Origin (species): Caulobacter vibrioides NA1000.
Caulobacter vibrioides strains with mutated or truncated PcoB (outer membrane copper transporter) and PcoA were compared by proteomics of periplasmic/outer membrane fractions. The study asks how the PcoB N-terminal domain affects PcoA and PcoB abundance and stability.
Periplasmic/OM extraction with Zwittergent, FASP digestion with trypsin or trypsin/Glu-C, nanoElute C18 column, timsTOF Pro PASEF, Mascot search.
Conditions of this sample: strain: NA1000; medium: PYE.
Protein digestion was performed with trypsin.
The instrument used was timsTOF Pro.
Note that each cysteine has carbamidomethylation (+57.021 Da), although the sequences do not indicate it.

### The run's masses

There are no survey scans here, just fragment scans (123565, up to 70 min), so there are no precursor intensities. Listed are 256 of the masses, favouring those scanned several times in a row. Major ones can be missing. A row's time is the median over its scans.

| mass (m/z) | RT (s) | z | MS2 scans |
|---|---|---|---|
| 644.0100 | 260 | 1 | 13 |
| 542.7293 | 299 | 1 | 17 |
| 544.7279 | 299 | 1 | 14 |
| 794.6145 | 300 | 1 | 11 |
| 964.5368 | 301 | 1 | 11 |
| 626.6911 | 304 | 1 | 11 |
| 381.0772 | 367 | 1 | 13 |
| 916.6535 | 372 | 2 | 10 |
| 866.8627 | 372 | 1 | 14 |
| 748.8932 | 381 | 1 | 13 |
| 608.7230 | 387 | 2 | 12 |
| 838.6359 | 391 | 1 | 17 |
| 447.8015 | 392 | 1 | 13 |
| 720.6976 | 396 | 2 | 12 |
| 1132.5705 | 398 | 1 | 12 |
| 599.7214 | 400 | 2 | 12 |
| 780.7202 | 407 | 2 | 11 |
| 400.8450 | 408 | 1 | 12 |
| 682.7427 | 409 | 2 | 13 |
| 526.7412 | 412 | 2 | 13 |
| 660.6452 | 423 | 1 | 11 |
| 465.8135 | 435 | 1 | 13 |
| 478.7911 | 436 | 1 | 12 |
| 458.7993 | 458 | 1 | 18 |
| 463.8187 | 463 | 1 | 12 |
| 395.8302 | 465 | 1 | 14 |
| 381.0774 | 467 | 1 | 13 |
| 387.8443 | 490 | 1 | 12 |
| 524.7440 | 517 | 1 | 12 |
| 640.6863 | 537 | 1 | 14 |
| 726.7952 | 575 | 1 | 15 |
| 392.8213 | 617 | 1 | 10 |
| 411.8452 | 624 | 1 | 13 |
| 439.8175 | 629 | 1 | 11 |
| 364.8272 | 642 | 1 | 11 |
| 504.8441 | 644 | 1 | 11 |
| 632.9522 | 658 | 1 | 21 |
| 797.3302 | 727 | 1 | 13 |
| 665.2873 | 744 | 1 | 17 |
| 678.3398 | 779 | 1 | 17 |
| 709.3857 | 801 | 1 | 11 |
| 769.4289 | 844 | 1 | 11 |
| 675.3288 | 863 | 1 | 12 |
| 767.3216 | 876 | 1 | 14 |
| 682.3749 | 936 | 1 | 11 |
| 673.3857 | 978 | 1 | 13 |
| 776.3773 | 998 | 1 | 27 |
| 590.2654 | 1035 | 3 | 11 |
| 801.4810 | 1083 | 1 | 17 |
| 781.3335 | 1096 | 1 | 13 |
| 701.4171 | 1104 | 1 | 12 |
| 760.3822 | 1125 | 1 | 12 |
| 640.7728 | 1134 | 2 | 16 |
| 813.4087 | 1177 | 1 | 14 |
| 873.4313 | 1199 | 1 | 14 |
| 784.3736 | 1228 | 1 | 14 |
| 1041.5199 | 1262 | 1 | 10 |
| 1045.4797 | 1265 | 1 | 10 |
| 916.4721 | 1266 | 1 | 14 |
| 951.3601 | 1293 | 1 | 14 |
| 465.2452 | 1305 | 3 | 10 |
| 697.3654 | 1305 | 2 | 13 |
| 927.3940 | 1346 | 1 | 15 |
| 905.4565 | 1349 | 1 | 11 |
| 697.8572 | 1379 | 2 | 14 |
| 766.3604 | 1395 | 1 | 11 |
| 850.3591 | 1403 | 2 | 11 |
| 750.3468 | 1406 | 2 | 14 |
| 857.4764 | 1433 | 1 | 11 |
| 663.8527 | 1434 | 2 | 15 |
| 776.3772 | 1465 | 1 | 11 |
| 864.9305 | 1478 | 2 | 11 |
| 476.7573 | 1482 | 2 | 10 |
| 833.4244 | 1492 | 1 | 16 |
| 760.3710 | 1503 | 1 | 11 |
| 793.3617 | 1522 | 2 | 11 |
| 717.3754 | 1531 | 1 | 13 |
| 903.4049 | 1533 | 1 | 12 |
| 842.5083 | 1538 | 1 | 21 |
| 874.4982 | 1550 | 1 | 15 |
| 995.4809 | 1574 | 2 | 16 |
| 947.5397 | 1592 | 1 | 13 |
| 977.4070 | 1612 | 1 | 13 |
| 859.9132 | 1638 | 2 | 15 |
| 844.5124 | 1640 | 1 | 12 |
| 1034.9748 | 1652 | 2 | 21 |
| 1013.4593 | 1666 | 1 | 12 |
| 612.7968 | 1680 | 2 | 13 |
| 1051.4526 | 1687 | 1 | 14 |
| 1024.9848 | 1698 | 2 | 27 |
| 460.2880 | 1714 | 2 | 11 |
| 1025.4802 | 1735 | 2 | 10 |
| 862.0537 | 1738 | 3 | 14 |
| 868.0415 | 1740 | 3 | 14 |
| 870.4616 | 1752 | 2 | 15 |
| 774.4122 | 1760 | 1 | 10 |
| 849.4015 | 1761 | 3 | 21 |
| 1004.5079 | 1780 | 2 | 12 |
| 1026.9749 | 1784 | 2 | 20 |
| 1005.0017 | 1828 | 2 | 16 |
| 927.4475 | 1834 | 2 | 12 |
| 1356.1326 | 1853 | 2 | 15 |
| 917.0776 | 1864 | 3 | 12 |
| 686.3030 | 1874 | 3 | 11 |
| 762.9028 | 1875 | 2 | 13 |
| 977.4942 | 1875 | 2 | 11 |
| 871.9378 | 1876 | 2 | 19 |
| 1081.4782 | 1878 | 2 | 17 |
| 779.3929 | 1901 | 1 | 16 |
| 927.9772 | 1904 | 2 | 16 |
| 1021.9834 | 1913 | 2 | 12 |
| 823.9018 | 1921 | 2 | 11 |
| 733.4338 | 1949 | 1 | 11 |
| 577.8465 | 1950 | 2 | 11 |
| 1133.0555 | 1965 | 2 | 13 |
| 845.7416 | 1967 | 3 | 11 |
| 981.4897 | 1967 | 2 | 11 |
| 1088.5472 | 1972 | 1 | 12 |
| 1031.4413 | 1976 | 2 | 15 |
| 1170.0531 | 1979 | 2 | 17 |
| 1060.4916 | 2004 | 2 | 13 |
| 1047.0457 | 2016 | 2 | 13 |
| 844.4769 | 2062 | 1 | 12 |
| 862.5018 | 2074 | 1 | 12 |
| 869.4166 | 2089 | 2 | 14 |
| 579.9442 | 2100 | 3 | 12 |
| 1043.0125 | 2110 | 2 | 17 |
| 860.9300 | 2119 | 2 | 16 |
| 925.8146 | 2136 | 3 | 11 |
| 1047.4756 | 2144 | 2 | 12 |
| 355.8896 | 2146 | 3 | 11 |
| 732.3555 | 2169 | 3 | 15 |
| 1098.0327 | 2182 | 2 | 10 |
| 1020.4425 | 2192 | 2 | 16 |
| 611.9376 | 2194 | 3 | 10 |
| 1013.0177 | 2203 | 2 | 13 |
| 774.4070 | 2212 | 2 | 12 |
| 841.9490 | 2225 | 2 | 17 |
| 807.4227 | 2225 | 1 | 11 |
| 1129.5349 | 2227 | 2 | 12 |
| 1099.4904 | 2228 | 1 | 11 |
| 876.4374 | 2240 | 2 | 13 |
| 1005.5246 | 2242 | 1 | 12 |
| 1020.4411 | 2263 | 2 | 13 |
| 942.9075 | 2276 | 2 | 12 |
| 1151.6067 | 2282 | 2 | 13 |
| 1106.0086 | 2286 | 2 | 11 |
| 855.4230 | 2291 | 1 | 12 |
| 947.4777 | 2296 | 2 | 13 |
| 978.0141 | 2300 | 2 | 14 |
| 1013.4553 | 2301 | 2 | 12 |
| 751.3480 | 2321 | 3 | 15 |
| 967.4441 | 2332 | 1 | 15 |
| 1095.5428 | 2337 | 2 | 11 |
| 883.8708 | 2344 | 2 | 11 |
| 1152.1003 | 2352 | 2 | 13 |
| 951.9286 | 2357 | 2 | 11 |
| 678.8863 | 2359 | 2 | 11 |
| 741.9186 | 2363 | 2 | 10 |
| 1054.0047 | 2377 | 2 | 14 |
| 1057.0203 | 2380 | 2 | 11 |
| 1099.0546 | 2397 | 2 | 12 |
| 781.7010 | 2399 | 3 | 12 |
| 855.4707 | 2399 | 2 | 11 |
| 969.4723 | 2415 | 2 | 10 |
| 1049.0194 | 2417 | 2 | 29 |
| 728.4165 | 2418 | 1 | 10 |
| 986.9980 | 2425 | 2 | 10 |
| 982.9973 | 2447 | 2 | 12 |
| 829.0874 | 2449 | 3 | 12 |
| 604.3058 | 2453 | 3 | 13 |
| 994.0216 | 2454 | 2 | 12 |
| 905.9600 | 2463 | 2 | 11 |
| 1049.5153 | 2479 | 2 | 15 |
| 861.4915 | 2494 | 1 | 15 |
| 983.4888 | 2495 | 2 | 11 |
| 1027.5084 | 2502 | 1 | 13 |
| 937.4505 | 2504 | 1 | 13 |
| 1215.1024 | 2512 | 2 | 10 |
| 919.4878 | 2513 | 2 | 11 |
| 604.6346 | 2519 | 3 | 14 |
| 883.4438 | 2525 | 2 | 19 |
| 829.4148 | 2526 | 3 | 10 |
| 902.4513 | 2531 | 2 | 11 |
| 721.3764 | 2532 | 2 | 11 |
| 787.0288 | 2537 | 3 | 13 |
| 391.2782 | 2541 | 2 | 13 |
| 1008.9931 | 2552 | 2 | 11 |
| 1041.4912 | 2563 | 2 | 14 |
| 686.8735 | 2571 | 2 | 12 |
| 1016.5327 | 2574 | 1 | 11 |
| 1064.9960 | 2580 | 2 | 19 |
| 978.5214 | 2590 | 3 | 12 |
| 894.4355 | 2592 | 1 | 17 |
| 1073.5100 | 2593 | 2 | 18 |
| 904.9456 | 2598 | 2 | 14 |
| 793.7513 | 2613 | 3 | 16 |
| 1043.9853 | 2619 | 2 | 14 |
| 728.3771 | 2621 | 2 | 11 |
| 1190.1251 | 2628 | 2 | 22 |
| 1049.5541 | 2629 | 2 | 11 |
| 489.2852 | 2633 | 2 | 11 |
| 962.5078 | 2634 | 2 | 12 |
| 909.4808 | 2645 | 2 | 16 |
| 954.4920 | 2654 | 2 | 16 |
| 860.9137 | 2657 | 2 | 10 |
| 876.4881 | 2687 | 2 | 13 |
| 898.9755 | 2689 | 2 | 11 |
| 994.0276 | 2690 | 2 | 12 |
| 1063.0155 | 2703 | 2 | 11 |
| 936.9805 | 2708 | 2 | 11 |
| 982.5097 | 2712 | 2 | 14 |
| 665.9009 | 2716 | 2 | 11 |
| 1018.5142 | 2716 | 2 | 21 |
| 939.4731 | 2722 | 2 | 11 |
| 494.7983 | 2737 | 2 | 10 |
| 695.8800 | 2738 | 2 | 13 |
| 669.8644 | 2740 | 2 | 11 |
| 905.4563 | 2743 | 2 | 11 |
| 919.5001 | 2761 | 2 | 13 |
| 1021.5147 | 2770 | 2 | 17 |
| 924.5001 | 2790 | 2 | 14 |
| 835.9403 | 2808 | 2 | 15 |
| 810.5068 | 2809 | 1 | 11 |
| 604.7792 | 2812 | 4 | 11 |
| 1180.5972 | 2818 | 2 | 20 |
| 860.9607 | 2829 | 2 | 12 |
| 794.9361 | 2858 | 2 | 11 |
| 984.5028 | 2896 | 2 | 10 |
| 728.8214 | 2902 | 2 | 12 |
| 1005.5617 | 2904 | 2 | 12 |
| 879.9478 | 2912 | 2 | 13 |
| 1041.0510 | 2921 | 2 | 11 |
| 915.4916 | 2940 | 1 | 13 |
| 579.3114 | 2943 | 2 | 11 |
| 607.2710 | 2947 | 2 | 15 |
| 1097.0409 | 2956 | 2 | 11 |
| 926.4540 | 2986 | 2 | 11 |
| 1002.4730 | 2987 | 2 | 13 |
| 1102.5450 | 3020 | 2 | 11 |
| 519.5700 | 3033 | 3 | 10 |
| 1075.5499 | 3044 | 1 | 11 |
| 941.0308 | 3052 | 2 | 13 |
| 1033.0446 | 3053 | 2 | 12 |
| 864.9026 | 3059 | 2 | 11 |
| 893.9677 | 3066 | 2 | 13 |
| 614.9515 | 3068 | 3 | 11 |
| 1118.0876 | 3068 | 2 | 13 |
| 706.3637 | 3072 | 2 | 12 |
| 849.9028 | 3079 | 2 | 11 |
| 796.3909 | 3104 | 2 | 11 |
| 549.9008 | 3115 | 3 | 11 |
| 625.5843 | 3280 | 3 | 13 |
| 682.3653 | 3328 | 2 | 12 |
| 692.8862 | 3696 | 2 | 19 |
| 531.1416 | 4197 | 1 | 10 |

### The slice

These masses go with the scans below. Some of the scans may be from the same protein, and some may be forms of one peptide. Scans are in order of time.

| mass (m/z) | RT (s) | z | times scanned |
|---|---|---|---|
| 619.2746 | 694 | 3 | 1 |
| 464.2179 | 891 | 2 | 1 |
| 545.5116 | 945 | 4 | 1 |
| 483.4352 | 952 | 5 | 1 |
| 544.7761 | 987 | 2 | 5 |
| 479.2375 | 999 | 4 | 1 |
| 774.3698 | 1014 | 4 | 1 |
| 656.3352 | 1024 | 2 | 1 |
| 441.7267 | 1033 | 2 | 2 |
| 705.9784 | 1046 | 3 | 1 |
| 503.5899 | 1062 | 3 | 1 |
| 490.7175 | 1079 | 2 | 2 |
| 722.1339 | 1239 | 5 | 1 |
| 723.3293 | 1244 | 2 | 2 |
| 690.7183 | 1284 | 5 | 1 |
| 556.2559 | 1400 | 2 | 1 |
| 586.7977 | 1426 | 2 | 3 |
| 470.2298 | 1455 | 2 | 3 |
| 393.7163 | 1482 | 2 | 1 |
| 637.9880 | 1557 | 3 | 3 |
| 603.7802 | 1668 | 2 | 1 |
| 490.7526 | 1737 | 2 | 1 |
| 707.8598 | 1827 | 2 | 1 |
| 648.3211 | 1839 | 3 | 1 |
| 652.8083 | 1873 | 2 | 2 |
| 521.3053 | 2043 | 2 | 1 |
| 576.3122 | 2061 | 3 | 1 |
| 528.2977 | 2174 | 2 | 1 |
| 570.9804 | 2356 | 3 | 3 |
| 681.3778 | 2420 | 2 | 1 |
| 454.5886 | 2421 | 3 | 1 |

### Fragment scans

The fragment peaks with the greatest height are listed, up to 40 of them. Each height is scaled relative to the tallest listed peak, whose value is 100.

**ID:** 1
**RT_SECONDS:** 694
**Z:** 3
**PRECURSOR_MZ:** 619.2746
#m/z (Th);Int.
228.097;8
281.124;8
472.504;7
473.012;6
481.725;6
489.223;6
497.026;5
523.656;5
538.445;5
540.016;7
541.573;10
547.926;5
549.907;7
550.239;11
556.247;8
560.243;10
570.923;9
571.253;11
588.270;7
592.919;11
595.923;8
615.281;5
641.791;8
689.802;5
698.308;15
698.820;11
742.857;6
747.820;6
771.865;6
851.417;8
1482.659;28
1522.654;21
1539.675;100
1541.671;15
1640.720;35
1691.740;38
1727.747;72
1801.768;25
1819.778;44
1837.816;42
ID: GASTGSNATEEDGDKSTTK
Probability: 90%
Annotation: 851.417 y8, 698.308 y13^2+, 1482.659 y14, 1539.675 y15, 1640.720 y16, 1727.747 y17, 481.725 y9-H2O^2+, 689.802 y13-NH3^2+, 1522.654 y15-NH3

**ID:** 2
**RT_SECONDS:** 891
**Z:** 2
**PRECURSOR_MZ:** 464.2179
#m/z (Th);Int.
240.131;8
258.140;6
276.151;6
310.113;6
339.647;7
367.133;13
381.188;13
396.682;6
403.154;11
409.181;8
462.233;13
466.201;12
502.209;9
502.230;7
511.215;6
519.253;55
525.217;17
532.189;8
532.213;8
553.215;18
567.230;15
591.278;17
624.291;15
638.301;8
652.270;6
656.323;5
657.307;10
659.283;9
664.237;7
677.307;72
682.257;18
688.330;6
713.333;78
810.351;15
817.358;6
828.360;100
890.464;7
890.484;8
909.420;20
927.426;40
ID: VDGHGWEK
Probability: 99%
Annotation: 276.151 y2, 462.233 y3, 519.253 y4, 713.333 y6, 828.360 y7, 409.181 b4, 466.201 b5, 258.140 y2-H2O, 502.230 y4-NH3, 638.301 y5-H2O, 810.351 y7-H2O, 381.188 a4, 927.426 precursor, 310.113 internal DGH, 367.133 internal DGHG

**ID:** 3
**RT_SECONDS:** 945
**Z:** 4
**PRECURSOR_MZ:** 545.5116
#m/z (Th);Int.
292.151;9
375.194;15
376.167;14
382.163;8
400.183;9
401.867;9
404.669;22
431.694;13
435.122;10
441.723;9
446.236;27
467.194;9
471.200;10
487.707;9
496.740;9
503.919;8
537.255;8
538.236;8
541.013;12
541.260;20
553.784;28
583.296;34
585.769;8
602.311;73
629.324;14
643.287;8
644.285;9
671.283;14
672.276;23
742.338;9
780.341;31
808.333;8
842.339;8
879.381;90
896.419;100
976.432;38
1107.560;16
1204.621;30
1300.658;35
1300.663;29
ID: AGHHMHHAPPPIPTDHAAER
Probability: 99%
Annotation: 375.194 y3, 446.236 y4, 583.296 y5, 292.151 y5^2+, 400.183 y7^2+, 896.419 y8, 553.784 y10^2+, 602.311 y11^2+, 1300.663 y12, 671.283 b6, 808.333 b7, 404.669 b7^2+, 879.381 b8, 976.432 b9, 537.255 b10^2+, 585.769 b11^2+, 496.740 y9-NH3^2+, 643.287 a6, 541.013 precursor-H2O^4+, 541.260 precursor-NH3^4+

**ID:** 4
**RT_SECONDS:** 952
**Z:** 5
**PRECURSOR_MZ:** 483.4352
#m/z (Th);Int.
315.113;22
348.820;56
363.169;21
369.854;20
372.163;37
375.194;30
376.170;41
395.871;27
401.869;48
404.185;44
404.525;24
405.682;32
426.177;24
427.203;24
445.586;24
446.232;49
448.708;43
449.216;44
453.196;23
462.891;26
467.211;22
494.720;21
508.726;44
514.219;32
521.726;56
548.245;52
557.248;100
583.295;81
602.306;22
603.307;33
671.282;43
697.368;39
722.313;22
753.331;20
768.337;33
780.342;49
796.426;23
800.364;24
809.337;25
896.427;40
Compared with scan 3, this peptide measures about 234.12 Da heavier. Recurring here: that scan's y3, y4, y5, y8 and y11^2+. Shifted by that mass, divided by the ion's charge: scan 3's b7^2+ to 521.726 (b9^2+ here).
ID: PHAGHHMHHAPPPIPTDHAAER
Probability: 90%
Annotation: 375.194 y3, 446.232 y4, 583.295 y5, 896.427 y8, 448.708 y8^2+, 602.306 y11^2+, 401.869 y11^3+, 363.169 b4, 768.337 b7, 453.196 b8^2+, 521.726 b9^2+, 557.248 b10^2+, 404.185 b11^3+, 548.245 b10-H2O^2+

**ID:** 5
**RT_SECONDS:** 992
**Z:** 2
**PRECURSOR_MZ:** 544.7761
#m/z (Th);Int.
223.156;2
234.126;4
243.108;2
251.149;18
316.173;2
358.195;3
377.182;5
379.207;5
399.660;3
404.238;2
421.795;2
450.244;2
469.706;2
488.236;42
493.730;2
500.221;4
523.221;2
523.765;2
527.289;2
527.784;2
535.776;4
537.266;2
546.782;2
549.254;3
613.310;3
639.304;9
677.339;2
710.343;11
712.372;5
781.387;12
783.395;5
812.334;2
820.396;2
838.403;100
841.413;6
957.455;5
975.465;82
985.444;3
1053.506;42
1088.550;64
ID: LHGAAYVSDR
Probability: 99%
Annotation: 377.182 y3, 639.304 y5, 710.343 y6, 781.387 y7, 838.403 y8, 975.465 y9, 488.236 y9^2+, 251.149 b2, 379.207 b4, 450.244 b5, 613.310 b6, 712.372 b7, 820.396 y8-H2O, 957.455 y9-H2O, 223.156 a2, 535.776 precursor-H2O^2+, 1088.550 precursor

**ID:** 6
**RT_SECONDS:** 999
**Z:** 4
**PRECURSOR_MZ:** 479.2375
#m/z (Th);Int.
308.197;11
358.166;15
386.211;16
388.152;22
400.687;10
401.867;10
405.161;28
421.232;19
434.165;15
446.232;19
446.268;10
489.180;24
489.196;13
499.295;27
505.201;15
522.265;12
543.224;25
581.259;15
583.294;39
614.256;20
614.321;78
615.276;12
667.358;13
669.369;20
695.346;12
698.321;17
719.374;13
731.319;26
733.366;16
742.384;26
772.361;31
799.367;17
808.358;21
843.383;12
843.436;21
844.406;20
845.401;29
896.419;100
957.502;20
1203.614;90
Relative to scan 3, the neutral mass is about 265.10 Da lighter. Recurring here: that scan's y4, y5 and y8. Moved by the same mass: scan 3's b7 to 543.224 (b4 here).
ID: HMHHAPPPIPTDHAAER
Probability: 99%
Annotation: 446.232 y4, 583.294 y5, 698.321 y6, 799.367 y7, 896.419 y8, 1203.614 y11, 543.224 b4, 614.256 b5, 808.358 b7, 358.166 y3-NH3, 388.152 b3-H2O, 308.197 internal PPI

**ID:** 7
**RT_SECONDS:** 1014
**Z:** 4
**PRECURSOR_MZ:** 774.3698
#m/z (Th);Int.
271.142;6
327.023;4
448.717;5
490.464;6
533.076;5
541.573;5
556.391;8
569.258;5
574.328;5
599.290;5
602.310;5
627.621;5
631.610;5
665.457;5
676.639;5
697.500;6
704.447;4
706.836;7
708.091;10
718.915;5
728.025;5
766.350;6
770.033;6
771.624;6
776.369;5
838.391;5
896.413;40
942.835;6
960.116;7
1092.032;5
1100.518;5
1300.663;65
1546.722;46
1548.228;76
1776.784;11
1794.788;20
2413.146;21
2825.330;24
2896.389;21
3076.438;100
Compared with scan 4, this peptide measures about 681.31 Da heavier. Shared peaks include scan 4's y8, y8^2+ and y11^2+.
ID: QAAPQADPHAGHHMHHAPPPIPTDHAAER
Probability: 60%
Other candidates: anything else - 40%
Annotation: 896.413 y8, 448.717 y8^2+, 602.310 y11^2+, 1300.663 y12, 2413.146 y22, 706.836 y26^4+, 271.142 b3, 1794.788 b17, 1776.784 b17-H2O

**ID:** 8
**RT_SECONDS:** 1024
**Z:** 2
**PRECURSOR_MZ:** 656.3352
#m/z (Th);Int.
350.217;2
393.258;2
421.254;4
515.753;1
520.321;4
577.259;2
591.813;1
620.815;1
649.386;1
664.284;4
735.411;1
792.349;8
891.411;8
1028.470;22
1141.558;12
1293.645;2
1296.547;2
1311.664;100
ID: AVIHVQSSGREE
Probability: 99%
Annotation: 577.259 y5, 664.284 y6, 792.349 y7, 891.411 y8, 1028.470 y9, 1141.558 y10, 620.815 y11^2+, 421.254 b4, 520.321 b5, 735.411 b7, 393.258 a4, 1311.664 precursor, 350.217 internal VIH

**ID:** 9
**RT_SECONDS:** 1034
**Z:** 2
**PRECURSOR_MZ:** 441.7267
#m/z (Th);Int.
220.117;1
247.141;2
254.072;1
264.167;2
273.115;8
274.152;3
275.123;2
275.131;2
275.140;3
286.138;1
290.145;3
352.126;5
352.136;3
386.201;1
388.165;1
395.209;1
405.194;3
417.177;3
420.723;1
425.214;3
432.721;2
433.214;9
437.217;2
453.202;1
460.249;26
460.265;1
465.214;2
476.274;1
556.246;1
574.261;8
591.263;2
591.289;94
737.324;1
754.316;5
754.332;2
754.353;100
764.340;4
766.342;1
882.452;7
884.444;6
ID: KYMGIDR
Probability: 99%
Annotation: 290.145 y2, 460.249 y4, 591.289 y5, 754.353 y6, 273.115 y2-NH3, 386.201 y3-NH3, 574.261 y5-NH3, 737.324 y6-NH3, 274.152 b2-H2O, 275.140 b2-NH3, 405.194 b3-H2O, 264.167 a2, 395.209 a3, 432.721 precursor-H2O^2+, 433.214 precursor-NH3^2+, 882.452 precursor, 286.138 internal GID, 417.177 internal MGID, 465.214 internal YMGI

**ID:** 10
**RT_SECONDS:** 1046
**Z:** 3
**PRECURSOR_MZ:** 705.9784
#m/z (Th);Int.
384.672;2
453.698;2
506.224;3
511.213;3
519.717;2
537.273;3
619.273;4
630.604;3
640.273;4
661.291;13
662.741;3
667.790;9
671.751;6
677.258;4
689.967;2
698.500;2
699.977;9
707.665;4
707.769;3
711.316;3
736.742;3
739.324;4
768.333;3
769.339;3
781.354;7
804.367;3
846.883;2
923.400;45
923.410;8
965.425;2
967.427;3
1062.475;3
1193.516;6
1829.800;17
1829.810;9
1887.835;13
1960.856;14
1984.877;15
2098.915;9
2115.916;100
ID: MPGPEQAAPQADPHAGHHMH
Probability: 99%
Annotation: 923.410 y8, 519.717 y9^2+, 619.273 y11^2+, 667.790 y12^2+, 1887.835 y18, 1984.877 y19, 640.273 b6, 711.316 b7, 1193.516 b12, 846.883 b17^2+, 1829.810 b18, 1960.856 b19, 769.339 b16-H2O^2+, 699.977 precursor-H2O^3+, 2115.916 precursor

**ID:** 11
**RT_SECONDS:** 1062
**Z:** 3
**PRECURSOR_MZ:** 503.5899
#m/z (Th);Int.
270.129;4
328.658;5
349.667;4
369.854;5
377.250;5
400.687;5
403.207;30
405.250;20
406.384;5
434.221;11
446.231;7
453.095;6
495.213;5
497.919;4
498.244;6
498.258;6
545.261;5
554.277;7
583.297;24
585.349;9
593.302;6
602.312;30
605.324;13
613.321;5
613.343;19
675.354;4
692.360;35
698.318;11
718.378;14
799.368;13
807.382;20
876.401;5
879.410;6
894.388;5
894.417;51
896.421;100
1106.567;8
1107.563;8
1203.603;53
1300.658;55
Relative to scan 6, the neutral mass is about 405.17 Da lighter. Shared peaks include scan 6's y4, y5, y6, y7, y8 and y11.
ID: HAPPPIPTDHAAER
Probability: 99%
Annotation: 446.231 y4, 583.297 y5, 698.318 y6, 349.667 y6^2+, 799.368 y7, 896.421 y8, 1106.567 y10, 1203.603 y11, 602.312 y11^2+, 1300.658 y12, 403.207 b4, 613.343 b6, 879.410 y8-NH3, 545.261 y10-NH3^2+, 593.302 y11-H2O^2+, 585.349 a6, 497.919 precursor-NH3^3+, 405.250 internal PPPI, 498.258 precursor-NH3^3+ 13C, 1107.563 y10 13C

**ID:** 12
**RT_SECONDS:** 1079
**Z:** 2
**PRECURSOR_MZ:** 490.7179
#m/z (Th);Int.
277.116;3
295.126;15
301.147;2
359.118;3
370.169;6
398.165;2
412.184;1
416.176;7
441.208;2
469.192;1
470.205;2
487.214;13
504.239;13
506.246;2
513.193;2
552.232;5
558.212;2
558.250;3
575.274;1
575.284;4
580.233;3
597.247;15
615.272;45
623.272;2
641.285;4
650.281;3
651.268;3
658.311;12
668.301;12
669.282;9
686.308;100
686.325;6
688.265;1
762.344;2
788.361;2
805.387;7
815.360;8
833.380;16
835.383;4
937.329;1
ID: KGDDAQAFE
Probability: 99%
Annotation: 295.126 y2, 301.147 b3, 416.176 b4, 487.214 b5, 615.272 b6, 686.308 b7, 833.380 b8, 277.116 y2-H2O, 398.165 b4-H2O, 668.301 b7-H2O, 669.282 b7-NH3, 815.360 b8-H2O, 658.311 a7, 805.387 a8, 359.118 internal GDDA

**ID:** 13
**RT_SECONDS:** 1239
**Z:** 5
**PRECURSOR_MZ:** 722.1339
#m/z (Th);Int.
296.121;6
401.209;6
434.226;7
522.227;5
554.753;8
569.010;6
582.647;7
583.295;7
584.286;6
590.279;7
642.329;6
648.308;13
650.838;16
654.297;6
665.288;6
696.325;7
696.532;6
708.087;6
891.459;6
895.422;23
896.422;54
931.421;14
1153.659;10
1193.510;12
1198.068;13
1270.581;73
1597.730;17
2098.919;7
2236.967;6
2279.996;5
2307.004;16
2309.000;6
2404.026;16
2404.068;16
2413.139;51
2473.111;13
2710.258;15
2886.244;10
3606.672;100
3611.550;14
ID: MPGPEQAAPQADPHAGHHMHHAPPPIPTDHAAER with an M+1 precursor
Probability: 35%
Other candidates: MPGPEQ(deam)AAPQADPHAGHHMHHAPPPIPTDHAAER - 10%; MPGPEQAAPQ(deam)ADPHAGHHMHHAPPPIPTDHAAER - 10%; anything else - 45%
Annotation under the best match: 583.295 y5, 896.422 y8, 650.838 y12^2+, 434.226 y12^3+, 2413.139 y22, 1193.510 b12, 654.297 b19^3+, 2710.258 b26, 642.329 y12-NH3^2+, 1198.068 y22-H2O^2+

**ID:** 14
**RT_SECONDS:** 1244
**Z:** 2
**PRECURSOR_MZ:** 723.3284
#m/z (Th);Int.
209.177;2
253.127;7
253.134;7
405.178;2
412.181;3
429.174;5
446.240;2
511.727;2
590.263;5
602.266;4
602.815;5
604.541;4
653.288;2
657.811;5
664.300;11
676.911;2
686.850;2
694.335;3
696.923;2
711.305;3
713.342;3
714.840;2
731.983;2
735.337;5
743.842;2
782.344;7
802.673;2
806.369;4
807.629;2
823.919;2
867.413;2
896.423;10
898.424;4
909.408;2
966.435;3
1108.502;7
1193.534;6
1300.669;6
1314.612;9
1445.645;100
Against scan 10, this peptide measures about 670.27 Da lighter. Shared peaks include that scan's b7 and b12. Shifted by that mass: that scan's y19 to 1314.612 (y13 here).
ID: MPGPEQAAPQADPH
Probability: 75%
Other candidates: anything else - 25%
Annotation: 253.127 y2, 664.300 y6, 735.337 y7, 806.369 y8, 1314.612 y13, 657.811 y13^2+, 711.305 b7, 782.344 b8, 1193.534 b12, 1445.645 precursor, 412.181 internal GPEQ

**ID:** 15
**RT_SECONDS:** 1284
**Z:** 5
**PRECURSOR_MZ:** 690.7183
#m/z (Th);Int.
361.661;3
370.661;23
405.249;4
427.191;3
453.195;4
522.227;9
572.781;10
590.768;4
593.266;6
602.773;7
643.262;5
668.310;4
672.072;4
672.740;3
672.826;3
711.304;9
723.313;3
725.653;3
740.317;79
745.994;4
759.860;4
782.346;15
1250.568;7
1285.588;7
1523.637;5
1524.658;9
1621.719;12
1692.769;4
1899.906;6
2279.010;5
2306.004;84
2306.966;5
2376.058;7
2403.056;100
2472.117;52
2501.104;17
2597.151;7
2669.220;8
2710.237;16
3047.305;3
ID: MPGPEQAAPQADPHAGHHMHHAPPPIPTDHAAE
Probability: 90%
Annotation: 427.191 y4, 643.262 y6, 740.317 y7, 370.661 y7^2+, 572.781 y11^2+, 711.304 b7, 782.346 b8, 1692.769 b17, 2306.004 b22, 2403.056 b23, 1250.568 b24^2+, 2597.151 b25, 2710.237 b26, 361.661 y7-H2O^2+, 405.249 internal PPPI, 522.227 internal PTDHA, 593.266 internal PTDHAA

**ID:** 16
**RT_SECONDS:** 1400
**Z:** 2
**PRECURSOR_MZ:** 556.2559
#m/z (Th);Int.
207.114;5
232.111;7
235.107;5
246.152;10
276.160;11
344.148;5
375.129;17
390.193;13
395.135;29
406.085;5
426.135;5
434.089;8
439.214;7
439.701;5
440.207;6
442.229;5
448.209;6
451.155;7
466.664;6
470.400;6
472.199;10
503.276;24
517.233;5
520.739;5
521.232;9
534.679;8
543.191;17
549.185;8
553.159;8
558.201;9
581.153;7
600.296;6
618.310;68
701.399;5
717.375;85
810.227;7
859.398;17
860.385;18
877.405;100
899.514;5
ID: AYCVDLNEK
Probability: 99%
Annotation: 276.160 y2, 390.193 y3, 503.276 y4, 618.310 y5, 717.375 y6, 877.405 y7, 439.214 y7^2+, 520.739 y8^2+, 235.107 b2, 395.135 b3, 600.296 y5-H2O, 859.398 y7-H2O, 860.385 y7-NH3, 207.114 a2, 375.129 internal CVD, 442.229 internal VDLN, 472.199 internal DLNE

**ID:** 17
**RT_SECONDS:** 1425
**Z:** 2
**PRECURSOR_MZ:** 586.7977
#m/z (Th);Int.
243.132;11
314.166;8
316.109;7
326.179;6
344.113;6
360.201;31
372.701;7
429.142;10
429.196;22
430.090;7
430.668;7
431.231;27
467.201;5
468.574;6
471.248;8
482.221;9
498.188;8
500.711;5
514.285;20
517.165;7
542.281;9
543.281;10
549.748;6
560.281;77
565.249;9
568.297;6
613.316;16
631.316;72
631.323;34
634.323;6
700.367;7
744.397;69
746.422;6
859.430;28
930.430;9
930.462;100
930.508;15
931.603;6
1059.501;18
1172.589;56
ID: LEADLAEAGAGR
Probability: 99%
Annotation: 360.201 y4, 431.231 y5, 560.281 y6, 631.316 y7, 744.397 y8, 372.701 y8^2+, 859.430 y9, 930.462 y10, 1059.501 y11, 243.132 b2, 314.166 b3, 429.196 b4, 542.281 b5, 613.316 b6, 514.285 a5, 1172.589 precursor

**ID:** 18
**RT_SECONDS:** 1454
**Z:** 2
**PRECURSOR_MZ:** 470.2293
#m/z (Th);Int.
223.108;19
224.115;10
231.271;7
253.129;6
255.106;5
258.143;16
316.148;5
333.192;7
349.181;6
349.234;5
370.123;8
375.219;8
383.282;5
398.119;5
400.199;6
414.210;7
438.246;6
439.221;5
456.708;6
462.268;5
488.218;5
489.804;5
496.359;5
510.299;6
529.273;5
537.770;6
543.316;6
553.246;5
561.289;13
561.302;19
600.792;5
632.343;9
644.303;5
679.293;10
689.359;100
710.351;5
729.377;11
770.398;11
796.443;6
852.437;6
ID: SYGAWVEK
Probability: 99%
Annotation: 375.219 y3, 561.302 y4, 632.343 y5, 689.359 y6, 852.437 y7, 258.143 y2-H2O, 223.108 a2, 414.210 internal GAWV

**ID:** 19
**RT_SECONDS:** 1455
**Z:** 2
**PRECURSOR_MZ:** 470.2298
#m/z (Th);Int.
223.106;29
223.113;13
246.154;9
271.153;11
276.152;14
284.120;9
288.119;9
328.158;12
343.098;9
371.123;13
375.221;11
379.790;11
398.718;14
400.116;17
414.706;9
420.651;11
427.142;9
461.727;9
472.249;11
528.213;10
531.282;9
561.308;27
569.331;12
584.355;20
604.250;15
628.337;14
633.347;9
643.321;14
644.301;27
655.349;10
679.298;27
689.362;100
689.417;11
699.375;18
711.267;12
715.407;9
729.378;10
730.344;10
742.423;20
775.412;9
The same precursor as scan 18 and at about the same time. Recurring here: scan 18's y3, y4 and y6.
ID: SYGAWVEK
Probability: 98%
Annotation: 276.152 y2, 375.221 y3, 561.308 y4, 689.362 y6, 223.106 a2, 461.727 precursor-NH3^2+

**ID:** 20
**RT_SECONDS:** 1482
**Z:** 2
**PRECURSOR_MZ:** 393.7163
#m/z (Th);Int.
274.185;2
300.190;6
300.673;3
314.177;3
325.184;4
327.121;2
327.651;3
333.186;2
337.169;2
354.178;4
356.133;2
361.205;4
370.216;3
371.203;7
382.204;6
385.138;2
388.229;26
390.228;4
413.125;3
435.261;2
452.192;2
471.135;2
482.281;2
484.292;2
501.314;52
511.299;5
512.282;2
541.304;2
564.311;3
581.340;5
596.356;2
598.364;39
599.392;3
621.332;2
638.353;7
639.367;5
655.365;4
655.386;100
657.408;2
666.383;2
ID: MGPLNVR
Probability: 99%
Annotation: 274.185 y2, 388.229 y3, 501.314 y4, 598.364 y5, 655.386 y6, 370.216 y3-H2O, 371.203 y3-NH3, 484.292 y4-NH3, 581.340 y5-NH3, 638.353 y6-NH3, 325.184 internal PLN, 382.204 internal GPLN

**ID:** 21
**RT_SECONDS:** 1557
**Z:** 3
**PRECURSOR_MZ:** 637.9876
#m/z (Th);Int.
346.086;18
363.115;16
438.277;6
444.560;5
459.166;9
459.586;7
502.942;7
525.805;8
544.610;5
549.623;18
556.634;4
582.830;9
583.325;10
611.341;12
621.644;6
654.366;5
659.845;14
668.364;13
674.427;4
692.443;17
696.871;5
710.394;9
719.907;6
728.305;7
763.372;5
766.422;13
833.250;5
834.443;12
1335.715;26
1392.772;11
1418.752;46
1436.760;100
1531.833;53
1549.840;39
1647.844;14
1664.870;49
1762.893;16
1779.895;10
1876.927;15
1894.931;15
ID: no confident match

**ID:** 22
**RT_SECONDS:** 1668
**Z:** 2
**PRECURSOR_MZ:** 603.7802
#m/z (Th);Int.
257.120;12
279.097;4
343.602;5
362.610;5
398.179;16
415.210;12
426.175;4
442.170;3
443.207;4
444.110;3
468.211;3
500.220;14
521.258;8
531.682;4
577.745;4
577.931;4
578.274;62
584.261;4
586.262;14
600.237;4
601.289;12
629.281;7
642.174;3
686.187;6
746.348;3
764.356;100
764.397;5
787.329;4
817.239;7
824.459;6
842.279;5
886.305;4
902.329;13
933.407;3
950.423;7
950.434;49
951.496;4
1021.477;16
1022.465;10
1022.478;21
ID: GQAWWGTDASK
Probability: 99%
Annotation: 521.258 y5, 578.274 y6, 764.356 y7, 950.434 y8, 1021.477 y9, 257.120 b3, 443.207 b4, 629.281 b5, 746.348 y7-H2O, 933.407 y8-NH3, 426.175 b4-NH3, 415.210 a4, 601.289 a5

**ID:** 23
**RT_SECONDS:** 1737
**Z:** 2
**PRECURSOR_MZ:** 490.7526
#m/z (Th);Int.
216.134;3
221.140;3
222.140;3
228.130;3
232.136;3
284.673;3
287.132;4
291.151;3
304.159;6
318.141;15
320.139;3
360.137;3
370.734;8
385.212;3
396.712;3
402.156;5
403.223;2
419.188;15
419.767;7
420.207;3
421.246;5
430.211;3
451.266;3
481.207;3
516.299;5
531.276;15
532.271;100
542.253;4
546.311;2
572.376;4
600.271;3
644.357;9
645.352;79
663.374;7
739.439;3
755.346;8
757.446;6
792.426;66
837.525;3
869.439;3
ID: STFLIDRE
Probability: 99%
Annotation: 304.159 y2, 419.188 y3, 532.271 y4, 645.352 y5, 792.426 y6, 396.712 y6^2+, 287.132 y2-NH3, 402.156 y3-NH3, 318.141 b3-H2O

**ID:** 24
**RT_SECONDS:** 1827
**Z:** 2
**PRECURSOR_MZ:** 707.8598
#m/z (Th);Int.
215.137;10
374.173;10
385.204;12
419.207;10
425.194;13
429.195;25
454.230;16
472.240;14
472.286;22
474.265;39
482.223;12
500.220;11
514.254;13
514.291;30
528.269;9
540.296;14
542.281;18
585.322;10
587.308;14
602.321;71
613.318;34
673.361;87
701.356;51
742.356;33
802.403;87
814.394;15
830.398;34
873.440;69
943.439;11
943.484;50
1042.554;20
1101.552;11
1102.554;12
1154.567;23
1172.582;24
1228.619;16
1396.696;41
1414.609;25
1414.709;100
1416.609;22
Relative to scan 17, the neutral mass is about 242.12 Da heavier. Shared peaks include scan 17's b4, b5 and b6. Shifted by that mass: that scan's y4 to 602.321 (y6 here), y5 to 673.361 (y7 here), y6 to 802.403 (y8 here), y7 to 873.440 (y9 here), y9 to 1101.552 (y11 here).
ID: LEADLAEAGAGRLE
Probability: 99%
Annotation: 474.265 y4, 602.321 y6, 673.361 y7, 802.403 y8, 873.440 y9, 1101.552 y11, 1172.582 y12, 429.195 b4, 542.281 b5, 613.318 b6, 742.356 b7, 1154.567 b12, 528.269 y5-NH3, 215.137 a2, 585.322 a6, 1414.709 precursor, 385.204 internal LAEA, 1102.554 y11 13C

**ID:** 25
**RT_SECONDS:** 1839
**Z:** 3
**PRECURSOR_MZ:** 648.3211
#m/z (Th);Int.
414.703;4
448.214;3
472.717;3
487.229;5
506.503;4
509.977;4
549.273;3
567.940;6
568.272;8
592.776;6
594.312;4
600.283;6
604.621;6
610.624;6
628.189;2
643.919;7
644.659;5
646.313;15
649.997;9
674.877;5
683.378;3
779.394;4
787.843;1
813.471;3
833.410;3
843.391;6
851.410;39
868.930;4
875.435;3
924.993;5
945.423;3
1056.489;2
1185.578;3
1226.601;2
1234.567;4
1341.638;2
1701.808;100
ID: LQPGDKAPDFDLPTDTGR
Probability: 90%
Annotation: 448.214 y4, 549.273 y5, 646.313 y6, 1701.808 y16, 851.410 y16^2+, 567.940 y16^3+, 610.624 y17^3+, 592.776 b11^2+, 568.272 y16^3+ 13C

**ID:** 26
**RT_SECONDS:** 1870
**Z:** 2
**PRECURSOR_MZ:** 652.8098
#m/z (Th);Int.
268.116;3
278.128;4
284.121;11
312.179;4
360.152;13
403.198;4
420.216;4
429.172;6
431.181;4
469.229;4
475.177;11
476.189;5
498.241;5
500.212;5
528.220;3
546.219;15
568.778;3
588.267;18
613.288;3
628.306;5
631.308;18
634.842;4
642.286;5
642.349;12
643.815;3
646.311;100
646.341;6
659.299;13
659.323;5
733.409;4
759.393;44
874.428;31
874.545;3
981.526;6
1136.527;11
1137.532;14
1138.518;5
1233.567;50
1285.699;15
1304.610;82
ID: APDFDLPTDTGR
Probability: 99%
Annotation: 646.311 y6, 759.393 y7, 874.428 y8, 1136.527 y10, 1233.567 y11, 284.121 b3, 546.219 b5, 659.299 b6, 431.181 y4-NH3, 628.306 y6-H2O, 631.308 a6, 1304.610 precursor, 360.152 internal PDF, 475.177 internal PDFD, 588.267 internal PDFDL, 1137.532 y10 13C

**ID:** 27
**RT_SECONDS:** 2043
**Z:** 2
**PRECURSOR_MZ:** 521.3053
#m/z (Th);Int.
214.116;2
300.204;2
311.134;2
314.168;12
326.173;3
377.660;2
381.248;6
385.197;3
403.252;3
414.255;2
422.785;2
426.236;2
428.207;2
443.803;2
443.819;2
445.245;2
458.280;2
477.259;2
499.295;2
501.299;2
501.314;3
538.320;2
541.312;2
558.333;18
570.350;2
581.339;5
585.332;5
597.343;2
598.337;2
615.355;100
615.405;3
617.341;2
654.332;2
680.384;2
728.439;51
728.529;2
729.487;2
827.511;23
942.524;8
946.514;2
ID: VDVIGGVLNR
Probability: 99%
Annotation: 501.314 y4, 558.333 y5, 615.355 y6, 728.439 y7, 827.511 y8, 414.255 y8^2+, 942.524 y9, 314.168 b3, 541.312 y5-NH3, 598.337 y6-NH3, 214.116 internal GGV

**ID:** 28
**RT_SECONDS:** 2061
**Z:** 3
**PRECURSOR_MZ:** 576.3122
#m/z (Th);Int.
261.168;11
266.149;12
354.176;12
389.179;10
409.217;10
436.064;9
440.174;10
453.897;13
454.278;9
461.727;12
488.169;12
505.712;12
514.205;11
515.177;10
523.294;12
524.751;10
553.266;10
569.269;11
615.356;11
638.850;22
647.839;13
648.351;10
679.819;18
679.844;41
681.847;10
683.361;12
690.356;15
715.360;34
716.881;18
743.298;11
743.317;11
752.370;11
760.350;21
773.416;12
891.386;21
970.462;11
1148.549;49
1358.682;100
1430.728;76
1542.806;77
ID: ALLAPITHGYM(ox)AVTPR
Probability: 90%
Annotation: 690.356 y6, 1148.549 y10, 1358.682 y12, 679.844 y12^2+, 715.360 y13^2+, 1542.806 y14, 454.278 y4-H2O, 683.361 y13-CH4SO^2+, 409.217 internal ITHG

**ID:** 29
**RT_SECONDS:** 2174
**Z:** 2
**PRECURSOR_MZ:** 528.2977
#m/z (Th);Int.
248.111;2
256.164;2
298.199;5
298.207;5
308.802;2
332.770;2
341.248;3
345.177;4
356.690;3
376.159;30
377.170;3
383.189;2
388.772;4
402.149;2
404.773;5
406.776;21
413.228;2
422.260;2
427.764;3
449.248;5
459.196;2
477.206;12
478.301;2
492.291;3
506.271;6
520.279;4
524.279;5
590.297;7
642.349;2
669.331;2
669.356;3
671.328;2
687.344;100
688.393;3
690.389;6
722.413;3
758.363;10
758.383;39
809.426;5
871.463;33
Compared with scan 28, this peptide measures about 671.33 Da lighter. Moved by the same mass: scan 28's y10 to 477.206 (y4 here), y12 to 687.344 (y6 here), y14 to 871.463 (y8 here).
ID: ALLAPITHGY
Probability: 99%
Annotation: 376.159 y3, 477.206 y4, 590.297 y5, 687.344 y6, 758.383 y7, 871.463 y8, 298.207 b3, 459.196 y4-H2O, 669.331 y6-H2O, 449.248 internal PITH, 506.271 internal PITHG

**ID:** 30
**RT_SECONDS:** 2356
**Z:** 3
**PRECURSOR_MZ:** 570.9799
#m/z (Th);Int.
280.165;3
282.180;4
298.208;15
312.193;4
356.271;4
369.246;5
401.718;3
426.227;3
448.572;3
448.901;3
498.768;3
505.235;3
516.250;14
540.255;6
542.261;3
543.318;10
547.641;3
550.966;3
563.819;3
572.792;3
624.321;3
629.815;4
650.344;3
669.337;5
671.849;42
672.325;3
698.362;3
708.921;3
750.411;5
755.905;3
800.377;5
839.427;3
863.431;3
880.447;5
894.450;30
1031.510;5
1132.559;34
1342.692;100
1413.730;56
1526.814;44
Compared with scan 28, the neutral mass is about 16.00 Da lighter. Shifted by that mass, divided by the ion's charge: that scan's y10 to 1132.559, y12 to 1342.692, y12^2+ to 671.849, y14 to 1526.814.
ID: ALLAPITHGYMAVTPR
Probability: 90%
Annotation: 543.318 y5, 894.450 y8, 1031.510 y9, 516.250 y9^2+, 1132.559 y10, 1342.692 y12, 671.849 y12^2+, 1413.730 y13, 1526.814 y14, 298.208 b3, 369.246 b4, 698.362 y13-H2O^2+, 282.180 internal LAP, 312.193 internal PIT, 669.337 internal PITHGY

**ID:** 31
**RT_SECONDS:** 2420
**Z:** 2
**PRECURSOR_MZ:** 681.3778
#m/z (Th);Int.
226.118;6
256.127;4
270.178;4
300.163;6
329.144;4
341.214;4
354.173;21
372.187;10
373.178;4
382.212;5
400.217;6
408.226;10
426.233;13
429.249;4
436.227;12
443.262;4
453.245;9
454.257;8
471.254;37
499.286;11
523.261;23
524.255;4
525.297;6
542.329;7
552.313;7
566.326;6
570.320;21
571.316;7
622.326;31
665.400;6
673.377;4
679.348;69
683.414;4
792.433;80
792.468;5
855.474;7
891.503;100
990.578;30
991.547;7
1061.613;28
ID: AGATAVVIGVSAW(kyn)R
Probability: 85%
Other candidates: anything else - 15%
Annotation: 436.227 y3, 523.261 y4, 622.326 y5, 679.348 y6, 792.433 y7, 891.503 y8, 990.578 y9, 1061.613 y10, 372.187 b5, 471.254 b6, 570.320 b7, 683.414 b8, 354.173 b5-H2O, 453.245 b6-H2O, 552.313 b7-H2O, 665.400 b8-H2O, 443.262 a6, 542.329 a7, 270.178 internal AVV

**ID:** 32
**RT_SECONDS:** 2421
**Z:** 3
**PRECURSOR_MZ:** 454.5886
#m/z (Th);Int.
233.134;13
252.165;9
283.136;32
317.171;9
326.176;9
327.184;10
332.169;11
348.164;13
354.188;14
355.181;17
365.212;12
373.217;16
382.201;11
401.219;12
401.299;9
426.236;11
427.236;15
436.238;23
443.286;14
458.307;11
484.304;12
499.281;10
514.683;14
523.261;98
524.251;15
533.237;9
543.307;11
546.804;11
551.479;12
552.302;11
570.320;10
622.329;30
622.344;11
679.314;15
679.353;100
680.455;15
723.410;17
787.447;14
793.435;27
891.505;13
ID: AGATAVVIGVSAW(kyn)R
Probability: 40%
Other candidates: anything else - 60%
Annotation: 436.238 y3, 523.261 y4, 622.329 y5, 679.353 y6, 891.505 y8, 570.320 b7, 348.164 y2-NH3, 283.136 b4-H2O

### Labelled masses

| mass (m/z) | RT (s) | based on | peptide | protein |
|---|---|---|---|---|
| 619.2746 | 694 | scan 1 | GASTGSNATEEDGDKSTTK | clpA |
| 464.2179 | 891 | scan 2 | VDGHGWEK | Copper resistance protein B (A0A0H3C699) |
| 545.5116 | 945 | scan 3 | AGHHMHHAPPPIPTDHAAER | Copper resistance protein B (A0A0H3C699) |
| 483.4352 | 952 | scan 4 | PHAGHHMHHAPPPIPTDHAAER | Copper resistance protein B (A0A0H3C699) |
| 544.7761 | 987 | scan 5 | LHGAAYVSDR | Copper resistance protein B (A0A0H3C699) |
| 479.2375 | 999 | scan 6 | HMHHAPPPIPTDHAAER | Copper resistance protein B (A0A0H3C699) |
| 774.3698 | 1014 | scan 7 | QAAPQADPHAGHHMHHAPPPIPTDHAAER (uncertain) | Copper resistance protein B (A0A0H3C699), if the peptide is right |
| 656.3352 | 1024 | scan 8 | AVIHVQSSGREE | clpA |
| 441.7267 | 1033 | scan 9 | KYMGIDR | thioredoxin-dependent peroxiredoxin (A0A0H3CAR2) |
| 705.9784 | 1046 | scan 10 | MPGPEQAAPQADPHAGHHMH | Copper resistance protein B (A0A0H3C699) |
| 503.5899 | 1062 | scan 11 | HAPPPIPTDHAAER | Copper resistance protein B (A0A0H3C699) |
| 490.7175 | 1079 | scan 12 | KGDDAQAFE | Copper resistance protein B (A0A0H3C699) |
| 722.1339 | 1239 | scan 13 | MPGPEQAAPQADPHAGHHMHHAPPPIPTDHAAER with an M+1 precursor (only a guess) | Copper resistance protein B (A0A0H3C699), if the peptide is right |
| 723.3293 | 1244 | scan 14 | MPGPEQAAPQADPH (uncertain) | Copper resistance protein B (A0A0H3C699), if the peptide is right |
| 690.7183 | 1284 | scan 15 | MPGPEQAAPQADPHAGHHMHHAPPPIPTDHAAE | Copper resistance protein B (A0A0H3C699) |
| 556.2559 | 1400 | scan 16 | AYCVDLNEK | clpA |
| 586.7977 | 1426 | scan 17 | LEADLAEAGAGR | Copper resistance protein B (A0A0H3C699) |
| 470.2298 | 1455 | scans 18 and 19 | SYGAWVEK | thioredoxin-dependent peroxiredoxin (A0A0H3CAR2) |
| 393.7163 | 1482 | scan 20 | MGPLNVR | Outer membrane lipoprotein (A0A0H3CCK7) |
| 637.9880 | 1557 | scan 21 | unassigned | - |
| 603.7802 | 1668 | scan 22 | GQAWWGTDASK | Copper resistance protein B (A0A0H3C699) |
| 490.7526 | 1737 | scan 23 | STFLIDRE | thioredoxin-dependent peroxiredoxin (A0A0H3CAR2) |
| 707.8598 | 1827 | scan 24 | LEADLAEAGAGRLE | Copper resistance protein B (A0A0H3C699) |
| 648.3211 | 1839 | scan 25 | LQPGDKAPDFDLPTDTGR | thioredoxin-dependent peroxiredoxin (A0A0H3CAR2) |
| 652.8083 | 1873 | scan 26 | APDFDLPTDTGR | thioredoxin-dependent peroxiredoxin (A0A0H3CAR2) |
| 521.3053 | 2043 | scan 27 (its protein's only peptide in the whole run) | VDVIGGVLNR | CopY/TcrY-family transcriptional regulator (A0A0H3CCU4) (rests on one peptide) |
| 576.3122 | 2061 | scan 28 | ALLAPITHGYM(ox)AVTPR | Outer membrane lipoprotein (A0A0H3CCK7) |
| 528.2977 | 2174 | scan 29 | ALLAPITHGY | Outer membrane lipoprotein (A0A0H3CCK7) |
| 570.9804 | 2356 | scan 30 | ALLAPITHGYMAVTPR | Outer membrane lipoprotein (A0A0H3CCK7) |
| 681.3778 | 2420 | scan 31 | AGATAVVIGVSAW(kyn)R | Copper resistance protein B (A0A0H3C699) |
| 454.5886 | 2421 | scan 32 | AGATAVVIGVSAW(kyn)R (only a guess) | Copper resistance protein B (A0A0H3C699), if the peptide is right |

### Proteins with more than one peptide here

- Scans 1, 8 and 16: 3 peptides of ATP-dependent clp protease ATP-binding subunit ClpA (clpA, A0A0H3C9D6). These scans cover residues 92-103, 157-175 and 183-191 of its 776 residues.
- Scans 2, 3, 4, 5, 6, 10, 11, 12, 15, 17, 22, 24 and 31: 13 peptides of Copper resistance protein B (CCNA_01016, A0A0H3C699). These scans cover residues 54-87, 124-143, 153-160, 207-216, 241-254 and 289-302 of its 302 residues. Scans 7, 13, 14 and 32 may belong here too.
- Scans 9, 18, 19, 23, 25 and 26: 5 peptides of thioredoxin-dependent peroxiredoxin (CCNA_01947, A0A0H3CAR2). These scans cover residues 2-19, 99-106 and 112-126 of its 153 residues.
- Scans 20, 28, 29 and 30: 3 peptides of Outer membrane lipoprotein (CCNA_03806, A0A0H3CCK7). These scans cover residues 81-96 and 181-187 of its 286 residues.